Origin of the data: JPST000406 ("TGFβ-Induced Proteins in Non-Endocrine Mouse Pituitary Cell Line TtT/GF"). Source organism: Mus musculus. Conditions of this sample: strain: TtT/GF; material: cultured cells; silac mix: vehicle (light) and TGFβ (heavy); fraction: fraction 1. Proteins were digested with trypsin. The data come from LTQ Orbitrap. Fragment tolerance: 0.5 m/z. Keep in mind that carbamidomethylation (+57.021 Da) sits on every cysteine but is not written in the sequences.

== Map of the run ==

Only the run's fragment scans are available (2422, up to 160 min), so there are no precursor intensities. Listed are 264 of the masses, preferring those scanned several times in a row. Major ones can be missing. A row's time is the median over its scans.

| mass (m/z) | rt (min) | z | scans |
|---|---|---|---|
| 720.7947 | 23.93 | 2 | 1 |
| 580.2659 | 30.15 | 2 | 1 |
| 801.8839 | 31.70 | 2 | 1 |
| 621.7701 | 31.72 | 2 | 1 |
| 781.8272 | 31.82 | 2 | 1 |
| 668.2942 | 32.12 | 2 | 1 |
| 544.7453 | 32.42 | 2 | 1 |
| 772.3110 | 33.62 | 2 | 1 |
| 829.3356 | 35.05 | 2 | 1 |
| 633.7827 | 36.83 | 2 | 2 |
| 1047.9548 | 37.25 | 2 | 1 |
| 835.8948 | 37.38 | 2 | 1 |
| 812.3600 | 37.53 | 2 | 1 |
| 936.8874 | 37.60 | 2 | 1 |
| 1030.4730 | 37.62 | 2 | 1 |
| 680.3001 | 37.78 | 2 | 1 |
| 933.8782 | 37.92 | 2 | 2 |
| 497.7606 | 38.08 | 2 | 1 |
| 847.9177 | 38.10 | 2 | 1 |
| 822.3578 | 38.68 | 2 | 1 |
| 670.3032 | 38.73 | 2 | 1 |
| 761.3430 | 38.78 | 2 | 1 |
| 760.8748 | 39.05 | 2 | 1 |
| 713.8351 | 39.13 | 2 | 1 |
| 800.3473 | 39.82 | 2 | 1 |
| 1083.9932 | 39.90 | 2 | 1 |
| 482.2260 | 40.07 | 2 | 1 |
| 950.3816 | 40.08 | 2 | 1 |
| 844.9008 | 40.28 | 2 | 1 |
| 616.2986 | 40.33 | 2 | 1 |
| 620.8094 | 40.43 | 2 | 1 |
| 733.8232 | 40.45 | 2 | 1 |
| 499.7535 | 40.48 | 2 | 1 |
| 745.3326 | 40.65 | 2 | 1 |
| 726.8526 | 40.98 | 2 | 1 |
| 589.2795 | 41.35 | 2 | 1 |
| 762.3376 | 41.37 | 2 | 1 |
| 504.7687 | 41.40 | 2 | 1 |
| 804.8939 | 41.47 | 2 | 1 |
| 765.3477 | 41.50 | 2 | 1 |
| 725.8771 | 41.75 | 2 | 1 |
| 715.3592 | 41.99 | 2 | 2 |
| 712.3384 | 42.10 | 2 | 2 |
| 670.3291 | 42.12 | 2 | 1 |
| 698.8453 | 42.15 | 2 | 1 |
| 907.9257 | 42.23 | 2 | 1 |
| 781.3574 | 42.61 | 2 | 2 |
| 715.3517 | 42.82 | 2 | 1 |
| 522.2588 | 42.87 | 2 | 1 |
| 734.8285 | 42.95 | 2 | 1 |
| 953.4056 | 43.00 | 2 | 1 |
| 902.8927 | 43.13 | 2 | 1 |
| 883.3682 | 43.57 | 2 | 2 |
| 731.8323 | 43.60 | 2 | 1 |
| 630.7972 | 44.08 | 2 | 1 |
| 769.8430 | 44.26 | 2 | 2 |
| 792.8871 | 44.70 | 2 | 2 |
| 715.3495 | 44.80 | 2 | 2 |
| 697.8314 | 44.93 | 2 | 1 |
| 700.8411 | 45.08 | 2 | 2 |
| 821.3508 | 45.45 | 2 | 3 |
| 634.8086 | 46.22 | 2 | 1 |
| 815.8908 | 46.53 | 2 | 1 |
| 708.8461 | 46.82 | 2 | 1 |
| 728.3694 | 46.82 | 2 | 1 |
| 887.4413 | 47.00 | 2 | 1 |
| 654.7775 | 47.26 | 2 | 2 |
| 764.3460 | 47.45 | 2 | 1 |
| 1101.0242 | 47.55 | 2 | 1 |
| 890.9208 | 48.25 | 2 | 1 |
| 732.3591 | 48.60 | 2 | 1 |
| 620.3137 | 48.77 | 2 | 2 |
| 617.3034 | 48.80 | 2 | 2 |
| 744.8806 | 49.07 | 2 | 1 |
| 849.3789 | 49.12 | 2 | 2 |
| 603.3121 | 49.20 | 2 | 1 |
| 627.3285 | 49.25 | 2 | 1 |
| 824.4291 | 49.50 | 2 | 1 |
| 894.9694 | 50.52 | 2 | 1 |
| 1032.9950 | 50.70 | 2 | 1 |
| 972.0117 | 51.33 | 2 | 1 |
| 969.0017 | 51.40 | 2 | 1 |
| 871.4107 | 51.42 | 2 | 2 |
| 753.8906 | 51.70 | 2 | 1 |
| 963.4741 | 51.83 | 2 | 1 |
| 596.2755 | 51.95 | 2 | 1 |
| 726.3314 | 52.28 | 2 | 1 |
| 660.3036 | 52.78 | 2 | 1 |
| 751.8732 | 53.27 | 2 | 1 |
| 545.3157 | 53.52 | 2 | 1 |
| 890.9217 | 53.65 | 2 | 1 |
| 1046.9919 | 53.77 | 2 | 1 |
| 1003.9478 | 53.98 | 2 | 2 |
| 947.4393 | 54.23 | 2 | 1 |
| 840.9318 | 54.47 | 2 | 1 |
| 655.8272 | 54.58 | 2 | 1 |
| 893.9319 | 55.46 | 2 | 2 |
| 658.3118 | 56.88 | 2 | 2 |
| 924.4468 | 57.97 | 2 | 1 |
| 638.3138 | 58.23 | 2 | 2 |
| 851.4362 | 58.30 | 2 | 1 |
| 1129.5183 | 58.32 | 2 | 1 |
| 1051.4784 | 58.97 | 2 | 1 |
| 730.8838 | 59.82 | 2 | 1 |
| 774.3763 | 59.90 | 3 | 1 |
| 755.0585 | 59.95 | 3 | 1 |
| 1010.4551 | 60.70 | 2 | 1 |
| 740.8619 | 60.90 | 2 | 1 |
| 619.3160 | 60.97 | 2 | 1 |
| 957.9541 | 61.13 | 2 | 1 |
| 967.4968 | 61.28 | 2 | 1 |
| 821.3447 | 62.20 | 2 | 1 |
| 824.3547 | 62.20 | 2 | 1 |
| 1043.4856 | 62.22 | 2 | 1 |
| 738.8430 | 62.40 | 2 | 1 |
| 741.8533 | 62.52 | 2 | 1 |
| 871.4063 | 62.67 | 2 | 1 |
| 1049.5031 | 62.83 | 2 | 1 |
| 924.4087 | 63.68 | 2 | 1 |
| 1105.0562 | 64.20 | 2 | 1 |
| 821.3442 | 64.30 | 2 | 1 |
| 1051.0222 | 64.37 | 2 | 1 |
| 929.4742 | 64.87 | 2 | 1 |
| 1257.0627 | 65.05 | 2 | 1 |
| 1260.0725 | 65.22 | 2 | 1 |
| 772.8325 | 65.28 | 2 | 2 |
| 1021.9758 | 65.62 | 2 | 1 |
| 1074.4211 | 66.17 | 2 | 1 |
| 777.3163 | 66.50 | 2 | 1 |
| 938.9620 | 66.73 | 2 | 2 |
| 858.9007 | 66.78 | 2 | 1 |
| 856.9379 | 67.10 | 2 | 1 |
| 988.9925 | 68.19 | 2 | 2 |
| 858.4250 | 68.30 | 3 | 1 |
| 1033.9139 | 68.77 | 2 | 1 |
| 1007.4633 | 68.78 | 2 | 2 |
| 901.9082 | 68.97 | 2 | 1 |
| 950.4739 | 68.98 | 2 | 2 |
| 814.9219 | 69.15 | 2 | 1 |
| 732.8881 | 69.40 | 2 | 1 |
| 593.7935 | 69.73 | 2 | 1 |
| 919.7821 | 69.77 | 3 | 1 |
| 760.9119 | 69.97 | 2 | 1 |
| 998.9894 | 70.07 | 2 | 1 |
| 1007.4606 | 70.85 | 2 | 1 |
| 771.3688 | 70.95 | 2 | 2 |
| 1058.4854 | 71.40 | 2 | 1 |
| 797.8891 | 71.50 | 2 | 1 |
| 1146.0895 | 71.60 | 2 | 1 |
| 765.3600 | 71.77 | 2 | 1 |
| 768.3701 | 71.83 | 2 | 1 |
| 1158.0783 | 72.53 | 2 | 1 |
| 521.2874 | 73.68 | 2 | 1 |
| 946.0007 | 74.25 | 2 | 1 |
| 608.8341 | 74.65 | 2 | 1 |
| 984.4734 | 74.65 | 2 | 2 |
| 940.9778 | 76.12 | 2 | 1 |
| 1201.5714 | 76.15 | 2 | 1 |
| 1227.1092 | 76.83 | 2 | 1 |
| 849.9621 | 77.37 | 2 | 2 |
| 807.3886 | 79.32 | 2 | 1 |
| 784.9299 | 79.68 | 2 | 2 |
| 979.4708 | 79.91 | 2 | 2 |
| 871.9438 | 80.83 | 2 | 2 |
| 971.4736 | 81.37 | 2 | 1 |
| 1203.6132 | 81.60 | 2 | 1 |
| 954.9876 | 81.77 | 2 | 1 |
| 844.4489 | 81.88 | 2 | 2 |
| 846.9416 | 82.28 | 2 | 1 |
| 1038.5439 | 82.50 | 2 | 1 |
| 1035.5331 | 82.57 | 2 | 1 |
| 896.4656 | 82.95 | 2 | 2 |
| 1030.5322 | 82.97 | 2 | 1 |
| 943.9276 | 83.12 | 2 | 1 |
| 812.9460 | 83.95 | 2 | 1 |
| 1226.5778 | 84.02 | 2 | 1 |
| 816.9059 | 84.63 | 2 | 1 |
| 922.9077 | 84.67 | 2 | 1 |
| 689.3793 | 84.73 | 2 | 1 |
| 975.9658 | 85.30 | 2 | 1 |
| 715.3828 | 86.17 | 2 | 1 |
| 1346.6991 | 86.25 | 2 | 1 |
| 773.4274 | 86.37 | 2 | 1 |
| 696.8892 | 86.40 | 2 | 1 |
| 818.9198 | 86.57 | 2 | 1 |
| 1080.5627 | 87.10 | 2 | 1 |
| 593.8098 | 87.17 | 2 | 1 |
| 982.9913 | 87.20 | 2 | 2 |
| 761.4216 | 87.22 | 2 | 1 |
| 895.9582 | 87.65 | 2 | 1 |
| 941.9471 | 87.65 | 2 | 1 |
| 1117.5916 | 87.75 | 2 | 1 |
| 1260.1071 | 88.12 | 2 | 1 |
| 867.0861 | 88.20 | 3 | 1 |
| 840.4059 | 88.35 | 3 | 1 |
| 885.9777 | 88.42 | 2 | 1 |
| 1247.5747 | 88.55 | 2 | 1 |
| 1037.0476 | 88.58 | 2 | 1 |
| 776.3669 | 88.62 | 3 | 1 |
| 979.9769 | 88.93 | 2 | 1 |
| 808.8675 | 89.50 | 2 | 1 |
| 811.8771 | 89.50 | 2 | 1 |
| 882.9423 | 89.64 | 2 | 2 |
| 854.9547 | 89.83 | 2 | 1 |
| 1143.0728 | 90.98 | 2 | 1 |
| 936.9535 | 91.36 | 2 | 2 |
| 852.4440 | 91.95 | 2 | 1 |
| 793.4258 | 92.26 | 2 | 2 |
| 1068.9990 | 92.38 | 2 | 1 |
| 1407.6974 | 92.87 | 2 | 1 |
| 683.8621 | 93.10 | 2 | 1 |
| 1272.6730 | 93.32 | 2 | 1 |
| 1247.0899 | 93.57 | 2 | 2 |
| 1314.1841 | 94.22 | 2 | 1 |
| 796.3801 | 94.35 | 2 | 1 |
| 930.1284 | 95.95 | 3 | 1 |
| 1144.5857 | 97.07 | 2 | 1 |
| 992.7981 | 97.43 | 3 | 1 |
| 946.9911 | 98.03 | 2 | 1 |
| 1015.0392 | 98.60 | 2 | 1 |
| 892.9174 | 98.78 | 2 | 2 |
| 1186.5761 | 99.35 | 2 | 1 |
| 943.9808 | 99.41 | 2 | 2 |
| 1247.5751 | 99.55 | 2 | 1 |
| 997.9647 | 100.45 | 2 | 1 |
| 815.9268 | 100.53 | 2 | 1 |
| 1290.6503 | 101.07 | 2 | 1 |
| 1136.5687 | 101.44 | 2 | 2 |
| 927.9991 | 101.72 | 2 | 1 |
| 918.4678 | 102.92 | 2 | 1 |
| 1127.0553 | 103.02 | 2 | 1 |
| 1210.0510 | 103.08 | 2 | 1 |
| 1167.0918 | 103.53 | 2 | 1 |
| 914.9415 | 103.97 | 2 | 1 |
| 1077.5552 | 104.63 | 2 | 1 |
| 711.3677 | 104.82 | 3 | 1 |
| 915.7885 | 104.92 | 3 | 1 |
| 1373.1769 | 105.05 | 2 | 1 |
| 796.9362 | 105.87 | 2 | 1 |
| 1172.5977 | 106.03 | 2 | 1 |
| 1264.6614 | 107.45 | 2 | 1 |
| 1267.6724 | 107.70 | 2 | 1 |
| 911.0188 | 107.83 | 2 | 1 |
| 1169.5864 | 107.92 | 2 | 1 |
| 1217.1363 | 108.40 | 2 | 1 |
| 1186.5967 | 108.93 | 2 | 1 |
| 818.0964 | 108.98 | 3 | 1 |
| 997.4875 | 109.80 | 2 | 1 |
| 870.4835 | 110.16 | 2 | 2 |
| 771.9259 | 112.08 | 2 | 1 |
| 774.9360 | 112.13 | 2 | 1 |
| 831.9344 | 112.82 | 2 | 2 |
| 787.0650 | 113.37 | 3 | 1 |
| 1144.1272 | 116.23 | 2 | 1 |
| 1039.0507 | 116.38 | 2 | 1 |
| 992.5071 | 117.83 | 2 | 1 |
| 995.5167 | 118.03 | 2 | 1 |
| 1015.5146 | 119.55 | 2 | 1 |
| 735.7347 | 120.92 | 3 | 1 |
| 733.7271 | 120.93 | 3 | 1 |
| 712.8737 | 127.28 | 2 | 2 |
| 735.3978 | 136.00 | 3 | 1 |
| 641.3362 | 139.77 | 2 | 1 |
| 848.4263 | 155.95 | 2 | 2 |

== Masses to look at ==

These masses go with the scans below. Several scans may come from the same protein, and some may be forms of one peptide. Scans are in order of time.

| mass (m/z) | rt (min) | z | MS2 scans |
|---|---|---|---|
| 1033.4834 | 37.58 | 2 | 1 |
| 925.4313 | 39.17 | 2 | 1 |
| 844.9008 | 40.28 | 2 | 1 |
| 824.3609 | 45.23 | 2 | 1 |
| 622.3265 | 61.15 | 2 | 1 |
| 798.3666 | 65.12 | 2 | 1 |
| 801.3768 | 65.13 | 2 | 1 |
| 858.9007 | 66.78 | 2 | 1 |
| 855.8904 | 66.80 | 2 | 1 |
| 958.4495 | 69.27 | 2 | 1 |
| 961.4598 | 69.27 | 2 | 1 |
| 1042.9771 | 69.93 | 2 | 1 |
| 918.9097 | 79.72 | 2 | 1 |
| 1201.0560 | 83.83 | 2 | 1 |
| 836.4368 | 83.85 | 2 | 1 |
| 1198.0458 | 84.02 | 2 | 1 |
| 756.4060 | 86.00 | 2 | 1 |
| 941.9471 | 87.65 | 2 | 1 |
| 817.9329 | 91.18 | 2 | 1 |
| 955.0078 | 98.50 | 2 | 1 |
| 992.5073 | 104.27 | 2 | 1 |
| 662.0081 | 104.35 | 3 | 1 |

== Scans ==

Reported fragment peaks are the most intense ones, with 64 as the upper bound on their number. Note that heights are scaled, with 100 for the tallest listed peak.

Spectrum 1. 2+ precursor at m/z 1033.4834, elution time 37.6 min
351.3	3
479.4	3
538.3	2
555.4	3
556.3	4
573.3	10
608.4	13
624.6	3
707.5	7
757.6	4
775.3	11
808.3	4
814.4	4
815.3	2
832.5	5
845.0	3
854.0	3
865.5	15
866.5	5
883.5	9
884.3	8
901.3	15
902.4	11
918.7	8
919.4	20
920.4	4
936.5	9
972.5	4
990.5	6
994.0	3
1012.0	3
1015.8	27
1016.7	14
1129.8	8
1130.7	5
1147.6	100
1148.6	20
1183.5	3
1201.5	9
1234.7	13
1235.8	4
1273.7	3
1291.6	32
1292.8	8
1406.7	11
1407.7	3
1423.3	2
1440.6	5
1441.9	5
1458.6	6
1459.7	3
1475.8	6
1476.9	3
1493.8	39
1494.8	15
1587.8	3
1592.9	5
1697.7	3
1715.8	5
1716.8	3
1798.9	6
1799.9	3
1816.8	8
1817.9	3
Likeliest peptide: TEENVSDGSPNAGTVEQTPK[+6.0201] (secure, 99%)
Protein: Cyclin-dependent kinase inhibitor 1B (Cdkn1b, P46414)
Peak identities: 351.3 -> y3, 479.4 -> y4, 555.4 -> b5-H2O, 556.3 -> b5-NH3, 573.3 -> b5, 608.4 -> y5, 707.5 -> y6, 775.3 -> b7, 808.3 -> y7, 814.4 -> b8-H2O, 832.5 -> b8, 854.0 -> y17^2, 865.5 -> y8, 866.5 -> y8 iso1, 901.3 -> b9-H2O, 919.4 -> b9, 920.4 -> b9 iso1, 936.5 -> y9, 1147.6 -> y11, 1148.6 -> y11 iso1, 1183.5 -> b12-H2O, 1201.5 -> b12, 1234.7 -> y12, 1235.8 -> y12 iso1, 1273.7 -> y13-H2O, 1291.6 -> y13, 1406.7 -> y14, 1407.7 -> y14 iso1, 1440.6 -> b15-H2O, 1458.6 -> b15, 1459.7 -> b15 iso1, 1475.8 -> y15-H2O, 1476.9 -> y15-H2O iso1, 1493.8 -> y15, 1494.8 -> y15 iso1, 1587.8 -> b16, 1592.9 -> y16, 1697.7 -> b17-H2O, 1715.8 -> b17, 1716.8 -> b17 iso1, 1798.9 -> b18-H2O, 1816.8 -> b18

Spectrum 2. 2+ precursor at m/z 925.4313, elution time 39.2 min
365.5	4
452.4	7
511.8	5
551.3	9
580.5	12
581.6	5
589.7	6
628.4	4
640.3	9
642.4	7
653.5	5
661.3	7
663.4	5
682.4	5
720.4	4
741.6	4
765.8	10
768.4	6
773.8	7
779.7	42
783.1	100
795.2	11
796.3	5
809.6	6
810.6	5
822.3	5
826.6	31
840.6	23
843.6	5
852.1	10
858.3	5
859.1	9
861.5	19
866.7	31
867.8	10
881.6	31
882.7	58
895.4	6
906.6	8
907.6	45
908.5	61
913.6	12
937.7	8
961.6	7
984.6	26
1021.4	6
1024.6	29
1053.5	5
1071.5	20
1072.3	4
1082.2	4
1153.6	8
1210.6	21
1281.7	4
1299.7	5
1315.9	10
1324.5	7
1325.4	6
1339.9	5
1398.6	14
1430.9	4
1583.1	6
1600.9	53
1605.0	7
Likeliest peptide: VADPQEGESASPMVSDPK[+6.0201] (secure, 99%)
Protein: Tetratricopeptide repeat protein 1 (Ttc1, Q91Z38)
Peak identities: 452.4 -> y4, 551.3 -> y5, 640.3 -> b6, 682.4 -> y6, 779.7 -> y7, 783.1 -> y15^2, 809.6 -> b8-NH3, 826.6 -> b8, 840.6 -> y16^2, 866.7 -> y8, 867.8 -> y8 iso1, 895.4 -> b9-H2O, 913.6 -> b9, 937.7 -> y9, 984.6 -> b10, 1024.6 -> y10, 1053.5 -> b11-H2O, 1071.5 -> b11, 1153.6 -> y11, 1210.6 -> y12, 1281.7 -> b13-H2O, 1299.7 -> b13, 1339.9 -> y13, 1398.6 -> b14, 1600.9 -> b16

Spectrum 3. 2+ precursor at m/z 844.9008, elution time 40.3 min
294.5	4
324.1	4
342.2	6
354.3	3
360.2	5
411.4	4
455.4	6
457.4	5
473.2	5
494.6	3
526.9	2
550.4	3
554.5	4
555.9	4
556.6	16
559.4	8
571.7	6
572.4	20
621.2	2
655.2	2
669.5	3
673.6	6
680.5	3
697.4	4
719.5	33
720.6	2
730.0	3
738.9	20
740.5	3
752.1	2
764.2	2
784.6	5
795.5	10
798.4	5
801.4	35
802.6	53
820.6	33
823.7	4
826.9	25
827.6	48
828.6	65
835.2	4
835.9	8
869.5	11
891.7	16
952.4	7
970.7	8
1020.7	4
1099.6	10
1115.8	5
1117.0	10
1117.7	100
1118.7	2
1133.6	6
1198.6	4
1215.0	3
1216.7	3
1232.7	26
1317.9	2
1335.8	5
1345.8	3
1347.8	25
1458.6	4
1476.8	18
Likeliest peptide: VLEDDPEATYTTSGGK[+6.0201] (secure, 99%)
Protein: Ephrin type-A receptor 2 (Epha2, Q03145)
Peak identities: 342.2 -> b3, 354.3 -> y4, 455.4 -> y5, 457.4 -> b4, 554.5 -> b5-H2O, 556.6 -> y6, 559.4 -> y11^2, 572.4 -> b5, 669.5 -> b6, 719.5 -> y7, 720.6 -> y7 iso1, 738.9 -> y14^2, 795.5 -> y15^2, 798.4 -> b7, 802.6 -> y8-H2O, 820.6 -> y8, 869.5 -> b8, 891.7 -> y9, 970.7 -> b9, 1020.7 -> y10, 1099.6 -> y11-H2O, 1117.7 -> y11, 1118.7 -> y11 iso1, 1133.6 -> b10, 1216.7 -> b11-H2O, 1232.7 -> y12, 1317.9 -> b12-H2O, 1335.8 -> b12, 1347.8 -> y13, 1476.8 -> y14

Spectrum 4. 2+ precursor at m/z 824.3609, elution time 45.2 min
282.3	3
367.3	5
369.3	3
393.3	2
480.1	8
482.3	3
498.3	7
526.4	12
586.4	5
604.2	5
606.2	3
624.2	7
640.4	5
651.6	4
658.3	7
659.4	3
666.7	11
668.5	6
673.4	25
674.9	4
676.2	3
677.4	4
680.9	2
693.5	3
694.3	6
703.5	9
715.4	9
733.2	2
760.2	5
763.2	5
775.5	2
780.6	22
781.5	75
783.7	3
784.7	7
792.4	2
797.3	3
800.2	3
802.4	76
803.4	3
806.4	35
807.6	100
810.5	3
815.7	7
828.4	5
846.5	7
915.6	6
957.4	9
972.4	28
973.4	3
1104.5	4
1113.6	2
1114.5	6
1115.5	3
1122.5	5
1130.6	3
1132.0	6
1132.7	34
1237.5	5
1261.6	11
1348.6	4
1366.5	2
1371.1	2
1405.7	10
Likeliest peptide: ELGSECGIEFDEEK[+6.0201] (secure, 99%)
Protein: Dolichyl-diphosphooligosaccharide--protein glycosyltransferase 48 kDa subunit (Ddost, O54734)
Peak identities: 369.3 -> b4-H2O, 393.3 -> y3-H2O, 498.3 -> b5-H2O, 526.4 -> y4, 658.3 -> b6-H2O, 659.4 -> b6-H2O iso1, 673.4 -> y5, 674.9 -> y11^2, 703.5 -> y12^2, 715.4 -> b7-H2O, 802.4 -> y6, 803.4 -> y6 iso1, 828.4 -> b8-H2O, 846.5 -> b8, 915.6 -> y7, 957.4 -> b9-H2O, 972.4 -> y8, 973.4 -> y8 iso1, 1104.5 -> b10-H2O, 1122.5 -> b10, 1132.7 -> y9, 1237.5 -> b11, 1261.6 -> y10, 1366.5 -> b12, 1405.7 -> y12

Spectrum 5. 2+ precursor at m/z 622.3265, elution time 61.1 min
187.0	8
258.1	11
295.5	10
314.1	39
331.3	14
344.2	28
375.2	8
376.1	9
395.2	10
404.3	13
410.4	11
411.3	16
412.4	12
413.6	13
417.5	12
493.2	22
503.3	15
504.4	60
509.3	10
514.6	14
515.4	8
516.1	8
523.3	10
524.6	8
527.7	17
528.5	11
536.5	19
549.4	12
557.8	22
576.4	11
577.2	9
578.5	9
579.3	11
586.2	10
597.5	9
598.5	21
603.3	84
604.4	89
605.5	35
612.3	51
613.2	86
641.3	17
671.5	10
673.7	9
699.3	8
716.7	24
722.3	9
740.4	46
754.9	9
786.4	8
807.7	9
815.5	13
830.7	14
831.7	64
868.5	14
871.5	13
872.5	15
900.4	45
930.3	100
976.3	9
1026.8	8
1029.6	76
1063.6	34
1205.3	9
Likeliest peptide: DVVVDLVCYR[+6.0201] (secure, 99%)
Protein: 2-oxoglutarate dehydrogenase complex component E1 (Ogdh, Q60597)
Peak identities: 187.0 -> a2, 314.1 -> b3, 344.2 -> y2, 395.2 -> b4-H2O, 504.4 -> y3, 586.2 -> y4-NH3, 603.3 -> y4, 613.2 -> p-H2O^2, 641.3 -> b6, 699.3 -> y5-NH3, 722.3 -> b7-H2O, 740.4 -> b7, 831.7 -> y6, 900.4 -> b8, 930.3 -> y7, 1029.6 -> y8, 1063.6 -> b9

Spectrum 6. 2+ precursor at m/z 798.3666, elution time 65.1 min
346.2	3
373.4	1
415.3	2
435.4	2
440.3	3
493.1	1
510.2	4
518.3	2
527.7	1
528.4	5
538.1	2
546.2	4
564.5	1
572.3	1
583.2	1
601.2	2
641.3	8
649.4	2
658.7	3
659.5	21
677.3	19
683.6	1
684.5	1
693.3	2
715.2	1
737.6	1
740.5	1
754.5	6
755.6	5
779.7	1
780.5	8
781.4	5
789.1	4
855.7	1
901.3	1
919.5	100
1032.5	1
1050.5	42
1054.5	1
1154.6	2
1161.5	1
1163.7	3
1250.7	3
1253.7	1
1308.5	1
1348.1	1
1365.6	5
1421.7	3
Likeliest peptide: TEDSLMPEEEFLR (secure, 99%)
Protein: Splicing factor 3A subunit 1 (Sf3a1, Q8K4Z5)
Peak identities: 346.2 -> b3, 415.3 -> b4-H2O, 528.4 -> b5-H2O, 546.2 -> b5, 659.5 -> b6-H2O, 677.3 -> b6, 693.3 -> y5, 919.5 -> y7, 1050.5 -> y8, 1163.7 -> y9, 1250.7 -> y10, 1365.6 -> y11, 1421.7 -> b12

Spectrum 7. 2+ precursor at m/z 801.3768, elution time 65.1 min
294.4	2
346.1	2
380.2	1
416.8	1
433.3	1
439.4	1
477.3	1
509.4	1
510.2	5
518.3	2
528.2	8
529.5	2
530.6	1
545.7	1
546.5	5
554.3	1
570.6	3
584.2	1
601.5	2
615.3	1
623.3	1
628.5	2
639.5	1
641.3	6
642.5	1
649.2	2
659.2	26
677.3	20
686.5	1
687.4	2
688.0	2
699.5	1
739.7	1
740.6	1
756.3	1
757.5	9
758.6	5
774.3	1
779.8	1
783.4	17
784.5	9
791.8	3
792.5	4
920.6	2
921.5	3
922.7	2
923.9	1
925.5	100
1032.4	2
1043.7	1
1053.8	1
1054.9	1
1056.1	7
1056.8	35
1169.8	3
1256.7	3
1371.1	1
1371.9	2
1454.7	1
Relative to scan 6, this peptide measures about 6.02 Da heavier. The peaks in common include that scan's b5 and b6. Shifted by that mass: scan 6's y7 to 925.5, y8 to 1056.8, y9 to 1169.8, y10 to 1256.7, y11 to 1371.9.
Likeliest peptide: TEDSLMPEEEFLR[+6.0201] (secure, 99%)
Protein: Splicing factor 3A subunit 1 (Sf3a1, Q8K4Z5)
Peak identities: 294.4 -> y2, 518.3 -> a5, 528.2 -> b5-H2O, 546.5 -> b5, 570.6 -> y4, 659.2 -> b6-H2O, 677.3 -> b6, 757.5 -> b7-NH3, 758.6 -> b7-NH3 iso1, 792.5 -> p-H2O^2, 925.5 -> y7, 1032.4 -> b9, 1056.8 -> y8, 1169.8 -> y9, 1256.7 -> y10, 1371.9 -> y11

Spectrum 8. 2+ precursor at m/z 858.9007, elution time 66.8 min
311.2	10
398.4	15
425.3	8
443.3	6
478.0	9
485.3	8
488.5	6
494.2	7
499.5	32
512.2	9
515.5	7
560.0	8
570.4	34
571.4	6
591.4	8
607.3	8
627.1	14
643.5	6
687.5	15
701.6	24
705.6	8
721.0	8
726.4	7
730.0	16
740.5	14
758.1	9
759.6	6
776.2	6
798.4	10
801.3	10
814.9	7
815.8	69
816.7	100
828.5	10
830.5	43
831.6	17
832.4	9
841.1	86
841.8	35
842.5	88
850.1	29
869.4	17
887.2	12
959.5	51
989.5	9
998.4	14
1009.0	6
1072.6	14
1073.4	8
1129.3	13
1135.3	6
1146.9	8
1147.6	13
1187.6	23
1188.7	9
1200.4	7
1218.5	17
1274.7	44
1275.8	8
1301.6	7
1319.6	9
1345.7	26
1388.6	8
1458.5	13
Likeliest peptide: EELASDLEEMATSSAK[+6.0201] (secure, 99%)
Protein: Nucleolar protein 56 (Nop56, Q9D6Z1)
Peak identities: 311.2 -> y3, 398.4 -> y4, 425.3 -> b4-H2O, 443.3 -> b4, 499.5 -> y5, 570.4 -> y6, 571.4 -> y6 iso1, 701.6 -> y7, 721.0 -> y14-H2O^2, 730.0 -> y14^2, 740.5 -> b7-H2O, 830.5 -> y8, 831.6 -> y8 iso1, 850.1 -> p-H2O^2, 869.4 -> b8-H2O, 959.5 -> y9, 1072.6 -> y10, 1073.4 -> y10 iso1, 1147.6 -> b10, 1187.6 -> y11, 1188.7 -> y11 iso1, 1218.5 -> b11, 1274.7 -> y12, 1275.8 -> y12 iso1, 1301.6 -> b12-H2O, 1319.6 -> b12, 1345.7 -> y13, 1388.6 -> b13-H2O

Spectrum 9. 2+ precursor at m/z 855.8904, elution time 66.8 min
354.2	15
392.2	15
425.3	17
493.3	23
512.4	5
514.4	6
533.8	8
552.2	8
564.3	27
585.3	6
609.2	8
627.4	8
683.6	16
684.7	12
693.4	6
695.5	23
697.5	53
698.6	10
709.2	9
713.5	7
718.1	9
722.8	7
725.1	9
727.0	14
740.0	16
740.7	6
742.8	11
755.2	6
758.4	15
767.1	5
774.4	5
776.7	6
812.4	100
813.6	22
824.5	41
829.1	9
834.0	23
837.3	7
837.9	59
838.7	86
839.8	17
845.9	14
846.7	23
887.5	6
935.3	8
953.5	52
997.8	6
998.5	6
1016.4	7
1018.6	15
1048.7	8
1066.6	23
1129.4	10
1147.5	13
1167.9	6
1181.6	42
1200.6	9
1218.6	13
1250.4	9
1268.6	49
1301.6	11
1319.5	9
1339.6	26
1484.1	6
Against scan 8, this peptide measures about 6.02 Da lighter. The peaks in common include that scan's b10, b11 and b12. Moved by the same mass: that scan's y4 to 392.2, y5 to 493.3, y6 to 564.3, y7 to 695.5, y8 to 824.5.
Likeliest peptide: EELASDLEEMATSSAK (secure, 99%)
Protein: Nucleolar protein 56 (Nop56, Q9D6Z1)
Peak identities: 354.2 -> b3-H2O, 392.2 -> y4, 425.3 -> b4-H2O, 493.3 -> y5, 533.8 -> y10^2, 564.3 -> y6, 627.4 -> b6-H2O, 695.5 -> y7, 718.1 -> y14-H2O^2, 727.0 -> y14^2, 758.4 -> b7, 824.5 -> y8, 887.5 -> b8, 935.3 -> y9-H2O, 953.5 -> y9, 998.5 -> b9-H2O, 1016.4 -> b9, 1048.7 -> y10-H2O, 1066.6 -> y10, 1147.5 -> b10, 1181.6 -> y11, 1200.6 -> b11-H2O, 1218.6 -> b11, 1268.6 -> y12, 1301.6 -> b12-H2O, 1319.5 -> b12, 1339.6 -> y13

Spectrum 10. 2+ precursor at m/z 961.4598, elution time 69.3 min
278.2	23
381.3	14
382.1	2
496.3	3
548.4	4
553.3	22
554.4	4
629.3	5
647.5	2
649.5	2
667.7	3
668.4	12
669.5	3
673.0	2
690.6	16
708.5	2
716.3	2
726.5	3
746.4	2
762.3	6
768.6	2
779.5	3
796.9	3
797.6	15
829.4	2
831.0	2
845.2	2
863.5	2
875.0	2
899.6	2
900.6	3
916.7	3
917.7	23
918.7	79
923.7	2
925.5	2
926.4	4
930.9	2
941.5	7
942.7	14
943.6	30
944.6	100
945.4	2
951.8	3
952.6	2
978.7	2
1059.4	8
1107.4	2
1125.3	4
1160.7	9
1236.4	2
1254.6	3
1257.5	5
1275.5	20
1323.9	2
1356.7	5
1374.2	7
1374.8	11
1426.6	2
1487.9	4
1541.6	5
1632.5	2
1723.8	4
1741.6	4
Likeliest peptide: FASEIVDTVYEDGDSIR[+6.0201] (secure, 99%)
Protein: Collagen alpha-3(VI) chain (Col6a3, E9PWQ3)
Peak identities: 278.2 -> a3, 381.3 -> y3, 382.1 -> y3 iso1, 496.3 -> y4, 548.4 -> b5, 553.3 -> y5, 554.4 -> y5 iso1, 629.3 -> b6-H2O, 668.4 -> y6, 669.5 -> y6 iso1, 762.3 -> b7, 797.6 -> y7, 845.2 -> b8-H2O, 863.5 -> b8, 944.6 -> b9-H2O, 945.4 -> b9-H2O iso1, 1059.4 -> y9, 1125.3 -> b10, 1160.7 -> y10, 1236.4 -> b11-H2O, 1254.6 -> b11, 1257.5 -> y11-H2O, 1275.5 -> y11, 1356.7 -> y12-H2O, 1374.8 -> y12, 1426.6 -> b13, 1541.6 -> b14, 1723.8 -> b16-H2O, 1741.6 -> b16

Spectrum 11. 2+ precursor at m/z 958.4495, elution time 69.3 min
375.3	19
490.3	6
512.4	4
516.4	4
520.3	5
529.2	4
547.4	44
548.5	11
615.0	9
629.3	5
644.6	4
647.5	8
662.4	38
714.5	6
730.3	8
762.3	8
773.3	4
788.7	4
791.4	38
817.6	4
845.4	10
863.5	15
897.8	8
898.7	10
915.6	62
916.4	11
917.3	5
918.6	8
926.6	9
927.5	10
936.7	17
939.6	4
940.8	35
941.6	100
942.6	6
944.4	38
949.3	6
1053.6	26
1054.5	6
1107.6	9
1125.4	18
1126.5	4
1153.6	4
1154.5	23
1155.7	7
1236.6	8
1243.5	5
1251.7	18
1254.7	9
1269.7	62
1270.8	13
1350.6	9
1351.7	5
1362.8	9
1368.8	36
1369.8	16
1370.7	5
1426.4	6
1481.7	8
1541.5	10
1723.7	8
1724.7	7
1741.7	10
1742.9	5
Compared with scan 10, this peptide measures about 6.02 Da lighter. The peaks in common include that scan's b7, b8, b10, b11, b14 and b16. Moved by the same mass: that scan's y3 to 375.3, y4 to 490.3, y5 to 547.4, y6 to 662.4, y7 to 791.4.
Likeliest peptide: FASEIVDTVYEDGDSIR (secure, 99%)
Protein: Collagen alpha-3(VI) chain (Col6a3, E9PWQ3)
Peak identities: 375.3 -> y3, 490.3 -> y4, 520.3 -> a5, 529.2 -> y5-H2O, 547.4 -> y5, 629.3 -> b6-H2O, 647.5 -> b6, 662.4 -> y6, 762.3 -> b7, 773.3 -> y7-H2O, 791.4 -> y7, 845.4 -> b8-H2O, 863.5 -> b8, 944.4 -> b9-H2O, 1053.6 -> y9, 1054.5 -> y9 iso1, 1107.6 -> b10-H2O, 1125.4 -> b10, 1126.5 -> b10 iso1, 1154.5 -> y10, 1155.7 -> y10 iso1, 1236.6 -> b11-H2O, 1251.7 -> y11-H2O, 1254.7 -> b11, 1269.7 -> y11, 1270.8 -> y11 iso1, 1350.6 -> y12-H2O, 1368.8 -> y12, 1481.7 -> y13, 1541.5 -> b14, 1723.7 -> b16-H2O, 1724.7 -> b16-H2O iso1, 1741.7 -> b16, 1742.9 -> b16 iso1

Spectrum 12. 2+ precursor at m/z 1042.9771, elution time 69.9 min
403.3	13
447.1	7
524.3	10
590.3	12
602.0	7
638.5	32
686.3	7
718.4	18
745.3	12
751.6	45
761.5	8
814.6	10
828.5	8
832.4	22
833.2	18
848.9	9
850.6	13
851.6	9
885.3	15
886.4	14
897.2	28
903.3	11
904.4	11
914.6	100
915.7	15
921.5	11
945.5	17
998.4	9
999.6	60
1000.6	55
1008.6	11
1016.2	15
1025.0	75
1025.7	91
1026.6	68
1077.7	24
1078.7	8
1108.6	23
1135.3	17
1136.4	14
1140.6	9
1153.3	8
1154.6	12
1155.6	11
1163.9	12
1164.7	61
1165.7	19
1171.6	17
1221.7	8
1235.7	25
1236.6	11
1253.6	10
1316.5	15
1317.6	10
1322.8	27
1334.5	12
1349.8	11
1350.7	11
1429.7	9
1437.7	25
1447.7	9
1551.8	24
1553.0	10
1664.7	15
Likeliest peptide: EYQLNDSASYYLNDLDR[+6.0201] (secure, 99%)
Protein: Guanine nucleotide-binding protein G(i) subunit alpha-3 (Gnai3, Q9DC51)
Peak identities: 403.3 -> b3-H2O, 524.3 -> y4, 638.5 -> y5, 751.6 -> y6, 850.6 -> b7, 851.6 -> b7 iso1, 897.2 -> y15^2, 904.4 -> b8-NH3, 914.6 -> y7, 915.7 -> y7 iso1, 921.5 -> b8, 1008.6 -> b9, 1077.7 -> y8, 1078.7 -> y8 iso1, 1154.6 -> b10-NH3, 1164.7 -> y9, 1165.7 -> y9 iso1, 1171.6 -> b10, 1235.7 -> y10, 1236.6 -> y10 iso1, 1322.8 -> y11, 1429.7 -> b12-H2O, 1437.7 -> y12, 1447.7 -> b12, 1551.8 -> y13

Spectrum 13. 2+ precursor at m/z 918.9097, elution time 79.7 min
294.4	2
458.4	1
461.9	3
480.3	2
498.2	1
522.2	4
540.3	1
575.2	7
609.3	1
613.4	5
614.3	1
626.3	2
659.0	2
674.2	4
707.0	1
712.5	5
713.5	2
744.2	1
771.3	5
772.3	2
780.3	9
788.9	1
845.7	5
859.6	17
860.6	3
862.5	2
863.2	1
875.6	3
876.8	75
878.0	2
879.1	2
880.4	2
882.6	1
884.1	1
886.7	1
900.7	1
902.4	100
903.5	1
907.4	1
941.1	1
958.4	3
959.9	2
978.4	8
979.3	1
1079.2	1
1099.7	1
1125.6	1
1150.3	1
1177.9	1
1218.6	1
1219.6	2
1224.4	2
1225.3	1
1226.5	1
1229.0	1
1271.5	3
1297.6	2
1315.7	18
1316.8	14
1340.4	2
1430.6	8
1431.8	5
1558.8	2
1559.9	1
Likeliest peptide: FMQDPMEVFVDDETK[+6.0201] (secure, 99%)
Protein: ATP-dependent RNA helicase DDX39A (Ddx39a, Q8VDW0)
Peak identities: 522.2 -> b4, 613.4 -> y5, 614.3 -> y5 iso1, 712.5 -> y6, 713.5 -> y6 iso1, 780.3 -> y13^2, 845.7 -> y14^2, 859.6 -> y7, 860.6 -> y7 iso1, 958.4 -> y8, 978.4 -> b8, 979.3 -> b8 iso1, 1224.4 -> b10, 1225.3 -> b10 iso1, 1315.7 -> y11, 1316.8 -> y11 iso1, 1430.6 -> y12, 1431.8 -> y12 iso1, 1558.8 -> y13, 1559.9 -> y13 iso1

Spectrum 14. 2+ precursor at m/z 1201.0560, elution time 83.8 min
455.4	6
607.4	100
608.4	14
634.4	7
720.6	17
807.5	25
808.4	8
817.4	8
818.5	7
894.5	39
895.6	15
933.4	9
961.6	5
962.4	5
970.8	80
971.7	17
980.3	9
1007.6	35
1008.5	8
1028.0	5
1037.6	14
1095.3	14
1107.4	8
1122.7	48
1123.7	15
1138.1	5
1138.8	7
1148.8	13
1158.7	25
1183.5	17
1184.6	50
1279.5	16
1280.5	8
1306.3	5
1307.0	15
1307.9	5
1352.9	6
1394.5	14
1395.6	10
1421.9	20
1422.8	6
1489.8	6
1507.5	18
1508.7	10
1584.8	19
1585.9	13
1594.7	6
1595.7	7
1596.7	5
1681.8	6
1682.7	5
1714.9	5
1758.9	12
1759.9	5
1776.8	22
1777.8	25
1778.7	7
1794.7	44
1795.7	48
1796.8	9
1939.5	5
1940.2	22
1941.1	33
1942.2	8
Likeliest peptide: GMSADPEEYDLADLSSLPEIDK[+6.0201] (secure, 99%)
Protein: NADPH--cytochrome P450 reductase (Por, P37040)
Peak identities: 607.4 -> y5, 608.4 -> y5 iso1, 720.6 -> y6, 807.5 -> y7, 808.4 -> y7 iso1, 817.4 -> b8, 894.5 -> y8, 895.6 -> y8 iso1, 961.6 -> y17-H2O^2, 962.4 -> b9-H2O, 970.8 -> y17^2, 980.3 -> b9, 1007.6 -> y9, 1008.5 -> y9 iso1, 1028.0 -> y18^2, 1095.3 -> b10, 1107.4 -> y20^2, 1122.7 -> y10, 1123.7 -> y10 iso1, 1279.5 -> b12, 1280.5 -> b12 iso1, 1307.0 -> y12, 1307.9 -> y12 iso1, 1394.5 -> b13, 1395.6 -> b13 iso1, 1421.9 -> y13, 1422.8 -> y13 iso1, 1489.8 -> b14-H2O, 1507.5 -> b14, 1584.8 -> y14, 1585.9 -> y14 iso1, 1594.7 -> b15, 1595.7 -> b15 iso1, 1681.8 -> b16, 1682.7 -> b16 iso1, 1776.8 -> b17-H2O, 1777.8 -> b17-H2O iso1, 1794.7 -> b17, 1795.7 -> b17 iso1, 1940.2 -> y17

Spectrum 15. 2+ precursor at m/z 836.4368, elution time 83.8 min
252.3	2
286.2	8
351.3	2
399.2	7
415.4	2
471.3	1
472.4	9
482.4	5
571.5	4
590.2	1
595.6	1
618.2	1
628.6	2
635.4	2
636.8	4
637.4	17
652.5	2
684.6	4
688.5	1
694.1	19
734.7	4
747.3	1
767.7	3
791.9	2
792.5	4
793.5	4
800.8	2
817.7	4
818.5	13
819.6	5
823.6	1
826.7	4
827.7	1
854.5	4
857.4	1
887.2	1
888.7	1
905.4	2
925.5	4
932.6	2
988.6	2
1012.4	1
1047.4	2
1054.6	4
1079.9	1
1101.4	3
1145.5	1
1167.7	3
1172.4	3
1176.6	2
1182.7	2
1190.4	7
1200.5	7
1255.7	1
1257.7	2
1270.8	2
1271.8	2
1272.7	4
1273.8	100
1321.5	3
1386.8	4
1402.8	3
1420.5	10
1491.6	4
Likeliest peptide: DGLLPEDTFIVGYAR[+6.0201] (secure, 99%)
Protein: Glucose-6-phosphate 1-dehydrogenase X (G6pdx, Q00612)
Peak identities: 286.2 -> b3, 399.2 -> b4, 472.4 -> y4, 571.5 -> y5, 637.4 -> y11^2, 684.6 -> y6, 694.1 -> y12^2, 932.6 -> y8, 1101.4 -> b10, 1200.5 -> b11, 1257.7 -> b12, 1273.8 -> y11, 1386.8 -> y12, 1402.8 -> b13-H2O, 1420.5 -> b13, 1491.6 -> b14

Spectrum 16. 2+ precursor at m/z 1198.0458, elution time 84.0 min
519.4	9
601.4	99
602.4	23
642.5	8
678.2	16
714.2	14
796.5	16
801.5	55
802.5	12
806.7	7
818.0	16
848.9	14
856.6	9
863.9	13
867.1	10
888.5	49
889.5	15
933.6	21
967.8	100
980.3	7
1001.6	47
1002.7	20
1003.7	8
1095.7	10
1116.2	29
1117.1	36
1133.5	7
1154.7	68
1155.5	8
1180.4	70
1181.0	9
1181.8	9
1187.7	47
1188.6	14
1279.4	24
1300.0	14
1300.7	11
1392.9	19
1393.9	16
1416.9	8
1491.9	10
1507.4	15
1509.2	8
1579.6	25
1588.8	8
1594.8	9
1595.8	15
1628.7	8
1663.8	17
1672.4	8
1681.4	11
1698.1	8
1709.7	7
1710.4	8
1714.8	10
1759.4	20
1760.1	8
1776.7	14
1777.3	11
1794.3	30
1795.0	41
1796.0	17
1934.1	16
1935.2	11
Relative to scan 14, this peptide measures about 6.02 Da lighter. Recurring here: scan 14's b9, b12, b15 and b17. Moved by the same mass: that scan's y5 to 601.4, y7 to 801.5, y8 to 888.5, y9 to 1001.6, y12 to 1300.7.
Likeliest peptide: GMSADPEEYDLADLSSLPEIDK (probable, 90%)
Protein: NADPH--cytochrome P450 reductase (Por, P37040)
Peak identities: 601.4 -> y5, 602.4 -> y5 iso1, 801.5 -> y7, 802.5 -> y7 iso1, 888.5 -> y8, 889.5 -> y8 iso1, 967.8 -> y17^2, 980.3 -> b9, 1001.6 -> y9, 1002.7 -> y9 iso1, 1187.7 -> y11, 1188.6 -> y11 iso1, 1279.4 -> b12, 1300.7 -> y12, 1594.8 -> b15, 1663.8 -> b16-H2O, 1776.7 -> b17-H2O, 1795.0 -> b17, 1796.0 -> b17 iso1, 1934.1 -> y17, 1935.2 -> y17 iso1

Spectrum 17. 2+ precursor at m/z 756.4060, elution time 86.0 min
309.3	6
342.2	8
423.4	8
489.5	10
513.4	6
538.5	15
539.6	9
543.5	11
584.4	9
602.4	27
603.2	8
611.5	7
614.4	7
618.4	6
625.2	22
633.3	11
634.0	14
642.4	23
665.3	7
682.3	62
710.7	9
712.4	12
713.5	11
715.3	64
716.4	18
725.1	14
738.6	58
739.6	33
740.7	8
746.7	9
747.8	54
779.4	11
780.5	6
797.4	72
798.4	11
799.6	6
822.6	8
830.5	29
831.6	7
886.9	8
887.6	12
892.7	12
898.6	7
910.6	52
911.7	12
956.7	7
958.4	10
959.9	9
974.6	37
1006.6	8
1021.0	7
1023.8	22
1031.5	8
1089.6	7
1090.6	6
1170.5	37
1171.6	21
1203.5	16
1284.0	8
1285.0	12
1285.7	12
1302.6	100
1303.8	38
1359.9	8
Likeliest peptide: DIIFLLDGSDNVGK[+6.0201] (secure, 99%)
Protein: Collagen alpha-3(VI) chain (Col6a3, E9PWQ3)
Peak identities: 309.3 -> y3, 342.2 -> b3, 423.4 -> y4, 489.5 -> b4, 538.5 -> y5, 584.4 -> b5-H2O, 602.4 -> b5, 603.2 -> b5 iso1, 625.2 -> y6, 642.4 -> y12^2, 665.3 -> y7-NH3, 682.3 -> y7, 715.3 -> b6, 716.4 -> b6 iso1, 747.8 -> p-H2O^2, 779.4 -> y8-H2O, 780.5 -> y8-H2O iso1, 797.4 -> y8, 798.4 -> y8 iso1, 830.5 -> b7, 831.6 -> b7 iso1, 887.6 -> b8, 910.6 -> y9, 911.7 -> y9 iso1, 956.7 -> b9-H2O, 974.6 -> b9, 1006.6 -> y10-NH3, 1089.6 -> b10, 1090.6 -> b10 iso1, 1170.5 -> y11, 1171.6 -> y11 iso1, 1203.5 -> b11, 1285.7 -> b12-NH3, 1302.6 -> b12, 1303.8 -> b12 iso1, 1359.9 -> b13

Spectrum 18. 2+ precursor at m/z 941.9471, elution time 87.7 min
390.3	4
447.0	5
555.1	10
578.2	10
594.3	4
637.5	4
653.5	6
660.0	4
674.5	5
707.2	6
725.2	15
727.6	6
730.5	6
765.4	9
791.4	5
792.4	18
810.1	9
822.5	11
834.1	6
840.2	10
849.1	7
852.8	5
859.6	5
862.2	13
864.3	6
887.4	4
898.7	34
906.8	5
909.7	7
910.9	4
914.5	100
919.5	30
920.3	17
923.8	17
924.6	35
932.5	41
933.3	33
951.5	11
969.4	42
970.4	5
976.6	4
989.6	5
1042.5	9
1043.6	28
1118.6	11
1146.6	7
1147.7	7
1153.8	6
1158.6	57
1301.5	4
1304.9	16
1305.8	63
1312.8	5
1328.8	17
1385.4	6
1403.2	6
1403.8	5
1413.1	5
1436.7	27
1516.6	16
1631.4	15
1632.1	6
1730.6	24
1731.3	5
Likeliest peptide: ADIFMFDEPSSYLDVK[+6.0201] (secure, 99%)
Protein: ATP-binding cassette sub-family E member 1 (Abce1, P61222)
Peak identities: 578.2 -> b5, 653.5 -> y11^2, 707.2 -> b6-H2O, 725.2 -> b6, 730.5 -> y6, 792.4 -> y13^2, 822.5 -> b7-H2O, 840.2 -> b7 or y14-H2O^2, 849.1 -> y14^2, 914.5 -> y8, 932.5 -> p-H2O^2, 951.5 -> b8-H2O, 969.4 -> b8, 970.4 -> b8 iso1, 1043.6 -> y9, 1158.6 -> y10, 1305.8 -> y11, 1385.4 -> b12-H2O, 1403.8 -> b12, 1436.7 -> y12, 1516.6 -> b13, 1730.6 -> b15

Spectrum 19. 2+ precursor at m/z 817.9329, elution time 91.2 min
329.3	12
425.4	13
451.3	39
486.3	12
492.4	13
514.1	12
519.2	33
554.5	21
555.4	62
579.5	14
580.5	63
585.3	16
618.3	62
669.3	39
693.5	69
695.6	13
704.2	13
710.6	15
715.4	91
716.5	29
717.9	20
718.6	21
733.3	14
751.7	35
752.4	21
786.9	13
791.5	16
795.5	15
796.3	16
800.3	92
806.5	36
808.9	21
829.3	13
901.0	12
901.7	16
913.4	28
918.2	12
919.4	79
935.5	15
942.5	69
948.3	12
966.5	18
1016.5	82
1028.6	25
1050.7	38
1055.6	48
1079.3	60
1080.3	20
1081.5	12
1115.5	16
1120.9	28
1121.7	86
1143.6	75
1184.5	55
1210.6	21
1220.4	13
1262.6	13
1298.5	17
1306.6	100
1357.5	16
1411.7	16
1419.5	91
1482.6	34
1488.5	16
Likeliest peptide: AEVDVADELLENLAK[+6.0201] (secure, 99%)
Protein: Golgi to ER traffic protein 4 homolog (Get4, Q9D1H7)
Peak identities: 451.3 -> y4, 486.3 -> a5, 514.1 -> b5, 580.5 -> y5, 585.3 -> b6, 693.5 -> y6, 717.9 -> y13^2, 806.5 -> y7, 808.9 -> p-H2O^2, 829.3 -> b8, 935.5 -> y8, 942.5 -> b9, 1050.7 -> y9, 1055.6 -> b10, 1121.7 -> y10, 1184.5 -> b11, 1298.5 -> b12, 1411.7 -> b13, 1482.6 -> b14

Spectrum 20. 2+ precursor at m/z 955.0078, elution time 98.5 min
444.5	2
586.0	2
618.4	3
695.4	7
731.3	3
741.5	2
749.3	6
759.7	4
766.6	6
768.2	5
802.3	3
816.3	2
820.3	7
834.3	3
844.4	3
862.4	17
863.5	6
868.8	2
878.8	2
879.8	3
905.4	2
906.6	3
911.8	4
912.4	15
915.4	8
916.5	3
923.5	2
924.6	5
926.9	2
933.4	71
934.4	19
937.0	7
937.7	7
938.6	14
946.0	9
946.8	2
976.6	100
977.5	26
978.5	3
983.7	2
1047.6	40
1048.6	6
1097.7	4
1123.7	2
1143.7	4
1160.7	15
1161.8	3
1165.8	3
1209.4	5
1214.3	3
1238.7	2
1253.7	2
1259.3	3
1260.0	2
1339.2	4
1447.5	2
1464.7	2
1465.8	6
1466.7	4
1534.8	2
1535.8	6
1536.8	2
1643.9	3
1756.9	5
Likeliest peptide: EMIFEVLAPLAENDAIK[+6.0201] (secure, 99%)
Protein: Rap1 GTPase-GDP dissociation stimulator 1 (Rap1gds1, E9Q912)
Peak identities: 695.4 -> y6, 731.3 -> b6-H2O, 766.6 -> y7, 844.4 -> b7-H2O, 862.4 -> b7, 863.5 -> b7 iso1, 933.4 -> b8, 934.4 -> b8 iso1, 946.0 -> p-H2O^2, 976.6 -> y9, 977.5 -> y9 iso1, 1047.6 -> y10, 1048.6 -> y10 iso1, 1160.7 -> y11, 1161.8 -> y11 iso1, 1535.8 -> y14, 1536.8 -> y14 iso1, 1643.9 -> b15, 1756.9 -> b16

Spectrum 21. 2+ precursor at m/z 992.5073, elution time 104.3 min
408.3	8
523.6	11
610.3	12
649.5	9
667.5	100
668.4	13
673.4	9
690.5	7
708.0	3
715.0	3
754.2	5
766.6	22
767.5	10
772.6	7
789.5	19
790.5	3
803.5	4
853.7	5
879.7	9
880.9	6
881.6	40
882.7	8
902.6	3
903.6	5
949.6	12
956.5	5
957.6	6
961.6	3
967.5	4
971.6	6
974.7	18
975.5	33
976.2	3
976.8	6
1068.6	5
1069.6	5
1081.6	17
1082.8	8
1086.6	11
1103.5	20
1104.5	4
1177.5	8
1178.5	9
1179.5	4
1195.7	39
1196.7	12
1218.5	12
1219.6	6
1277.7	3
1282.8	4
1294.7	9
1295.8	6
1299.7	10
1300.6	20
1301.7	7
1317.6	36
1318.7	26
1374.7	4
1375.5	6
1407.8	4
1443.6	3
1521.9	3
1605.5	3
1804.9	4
Likeliest peptide: DFVTNLVNSLDVGSDNIR[+6.0201] (secure, 99%)
Protein: Collagen alpha-3(VI) chain (Col6a3, E9PWQ3)
Peak identities: 408.3 -> y3, 523.6 -> y4, 610.3 -> y5, 649.5 -> y6-H2O, 667.5 -> y6, 668.4 -> y6 iso1, 673.4 -> b6-NH3, 690.5 -> b6, 766.6 -> y7, 767.5 -> y7 iso1, 772.6 -> b7-NH3, 789.5 -> b7, 790.5 -> b7 iso1, 881.6 -> y8, 882.7 -> y8 iso1, 903.6 -> b8, 1081.6 -> y10, 1082.8 -> y10 iso1, 1086.6 -> b10-NH3, 1103.5 -> b10, 1104.5 -> b10 iso1, 1177.5 -> y11-H2O, 1178.5 -> y11-NH3, 1179.5 -> y11-NH3 iso1, 1195.7 -> y11, 1196.7 -> y11 iso1, 1218.5 -> b11, 1219.6 -> b11 iso1, 1277.7 -> y12-NH3, 1294.7 -> y12, 1295.8 -> y12 iso1, 1299.7 -> b12-H2O, 1300.6 -> b12-NH3, 1301.7 -> b12-NH3 iso1, 1317.6 -> b12, 1318.7 -> b12 iso1, 1374.7 -> b13, 1407.8 -> y13, 1521.9 -> y14

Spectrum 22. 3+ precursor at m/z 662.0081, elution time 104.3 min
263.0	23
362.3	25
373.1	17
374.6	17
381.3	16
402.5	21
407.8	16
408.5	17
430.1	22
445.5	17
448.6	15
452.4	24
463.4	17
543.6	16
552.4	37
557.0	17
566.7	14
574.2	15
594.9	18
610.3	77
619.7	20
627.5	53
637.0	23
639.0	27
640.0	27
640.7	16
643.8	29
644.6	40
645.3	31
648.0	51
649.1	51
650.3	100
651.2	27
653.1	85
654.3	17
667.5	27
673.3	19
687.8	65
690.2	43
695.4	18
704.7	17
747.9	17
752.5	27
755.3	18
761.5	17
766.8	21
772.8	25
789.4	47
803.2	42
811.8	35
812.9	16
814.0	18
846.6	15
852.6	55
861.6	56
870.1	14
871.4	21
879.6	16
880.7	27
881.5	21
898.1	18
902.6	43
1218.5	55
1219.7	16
The same neutral mass as scan 21, at another charge and at about the same time. Recurring here: that scan's b6, b7, b11 and y5.
Likeliest peptide: DFVTNLVNSLDVGSDNIR[+6.0201] (secure, 99%)
Protein: Collagen alpha-3(VI) chain (Col6a3, E9PWQ3)
Peak identities: 263.0 -> b2, 552.4 -> b10^2, 610.3 -> y5, 648.0 -> y12^2, 650.3 -> b12-H2O^2 or y6-NH3, 673.3 -> b6-NH3, 687.8 -> b13^2, 690.2 -> b6, 695.4 -> y13-H2O^2, 752.5 -> y14-H2O^2, 761.5 -> y14^2, 789.4 -> b7, 811.8 -> y15^2, 861.6 -> y16^2, 902.6 -> b17^2, 1218.5 -> b11, 1219.7 -> b11 iso1

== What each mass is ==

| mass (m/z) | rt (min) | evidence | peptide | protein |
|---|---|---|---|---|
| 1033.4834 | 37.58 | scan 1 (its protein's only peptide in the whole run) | TEENVSDGSPNAGTVEQTPK[+6.0201] | Cdkn1b (rests on one peptide) |
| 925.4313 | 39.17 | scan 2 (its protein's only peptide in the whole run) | VADPQEGESASPMVSDPK[+6.0201] | Ttc1 (rests on one peptide) |
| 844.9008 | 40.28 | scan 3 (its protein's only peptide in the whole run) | VLEDDPEATYTTSGGK[+6.0201] | Epha2 (rests on one peptide) |
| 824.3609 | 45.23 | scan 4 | ELGSECGIEFDEEK[+6.0201] | Ddost |
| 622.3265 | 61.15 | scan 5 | DVVVDLVCYR[+6.0201] | Ogdh |
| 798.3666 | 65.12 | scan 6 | TEDSLMPEEEFLR | Sf3a1 |
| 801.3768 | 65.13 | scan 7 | TEDSLMPEEEFLR[+6.0201] | Sf3a1 |
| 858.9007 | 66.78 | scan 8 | EELASDLEEMATSSAK[+6.0201] | Nop56 |
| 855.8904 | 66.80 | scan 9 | EELASDLEEMATSSAK | Nop56 |
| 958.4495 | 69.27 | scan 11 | FASEIVDTVYEDGDSIR | Col6a3 |
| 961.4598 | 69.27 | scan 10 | FASEIVDTVYEDGDSIR[+6.0201] | Col6a3 |
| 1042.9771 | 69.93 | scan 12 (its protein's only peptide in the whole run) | EYQLNDSASYYLNDLDR[+6.0201] | Gnai3 (rests on one peptide) |
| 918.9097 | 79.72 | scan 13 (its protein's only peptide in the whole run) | FMQDPMEVFVDDETK[+6.0201] | Ddx39a (rests on one peptide) |
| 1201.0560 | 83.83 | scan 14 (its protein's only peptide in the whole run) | GMSADPEEYDLADLSSLPEIDK[+6.0201] | Por (rests on one peptide) |
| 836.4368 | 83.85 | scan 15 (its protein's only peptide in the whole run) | DGLLPEDTFIVGYAR[+6.0201] | G6pdx (rests on one peptide) |
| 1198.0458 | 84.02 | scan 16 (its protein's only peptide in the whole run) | GMSADPEEYDLADLSSLPEIDK | Por (rests on one peptide) |
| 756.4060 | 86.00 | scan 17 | DIIFLLDGSDNVGK[+6.0201] | Col6a3 |
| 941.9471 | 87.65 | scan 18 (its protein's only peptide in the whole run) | ADIFMFDEPSSYLDVK[+6.0201] | Abce1 (rests on one peptide) |
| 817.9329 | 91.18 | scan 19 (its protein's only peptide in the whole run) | AEVDVADELLENLAK[+6.0201] | Get4 (rests on one peptide) |
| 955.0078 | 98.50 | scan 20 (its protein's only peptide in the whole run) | EMIFEVLAPLAENDAIK[+6.0201] | Rap1gds1 (rests on one peptide) |
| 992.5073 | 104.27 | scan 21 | DFVTNLVNSLDVGSDNIR[+6.0201] | Col6a3 |
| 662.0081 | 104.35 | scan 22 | DFVTNLVNSLDVGSDNIR[+6.0201] | Col6a3 |

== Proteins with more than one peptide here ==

- Scans 10, 11, 17, 21 and 22: 3 peptides of Collagen alpha-3(VI) chain (Col6a3, E9PWQ3). These scans cover residues 638-651, 659-676 and 1658-1674 of its 3284 residues.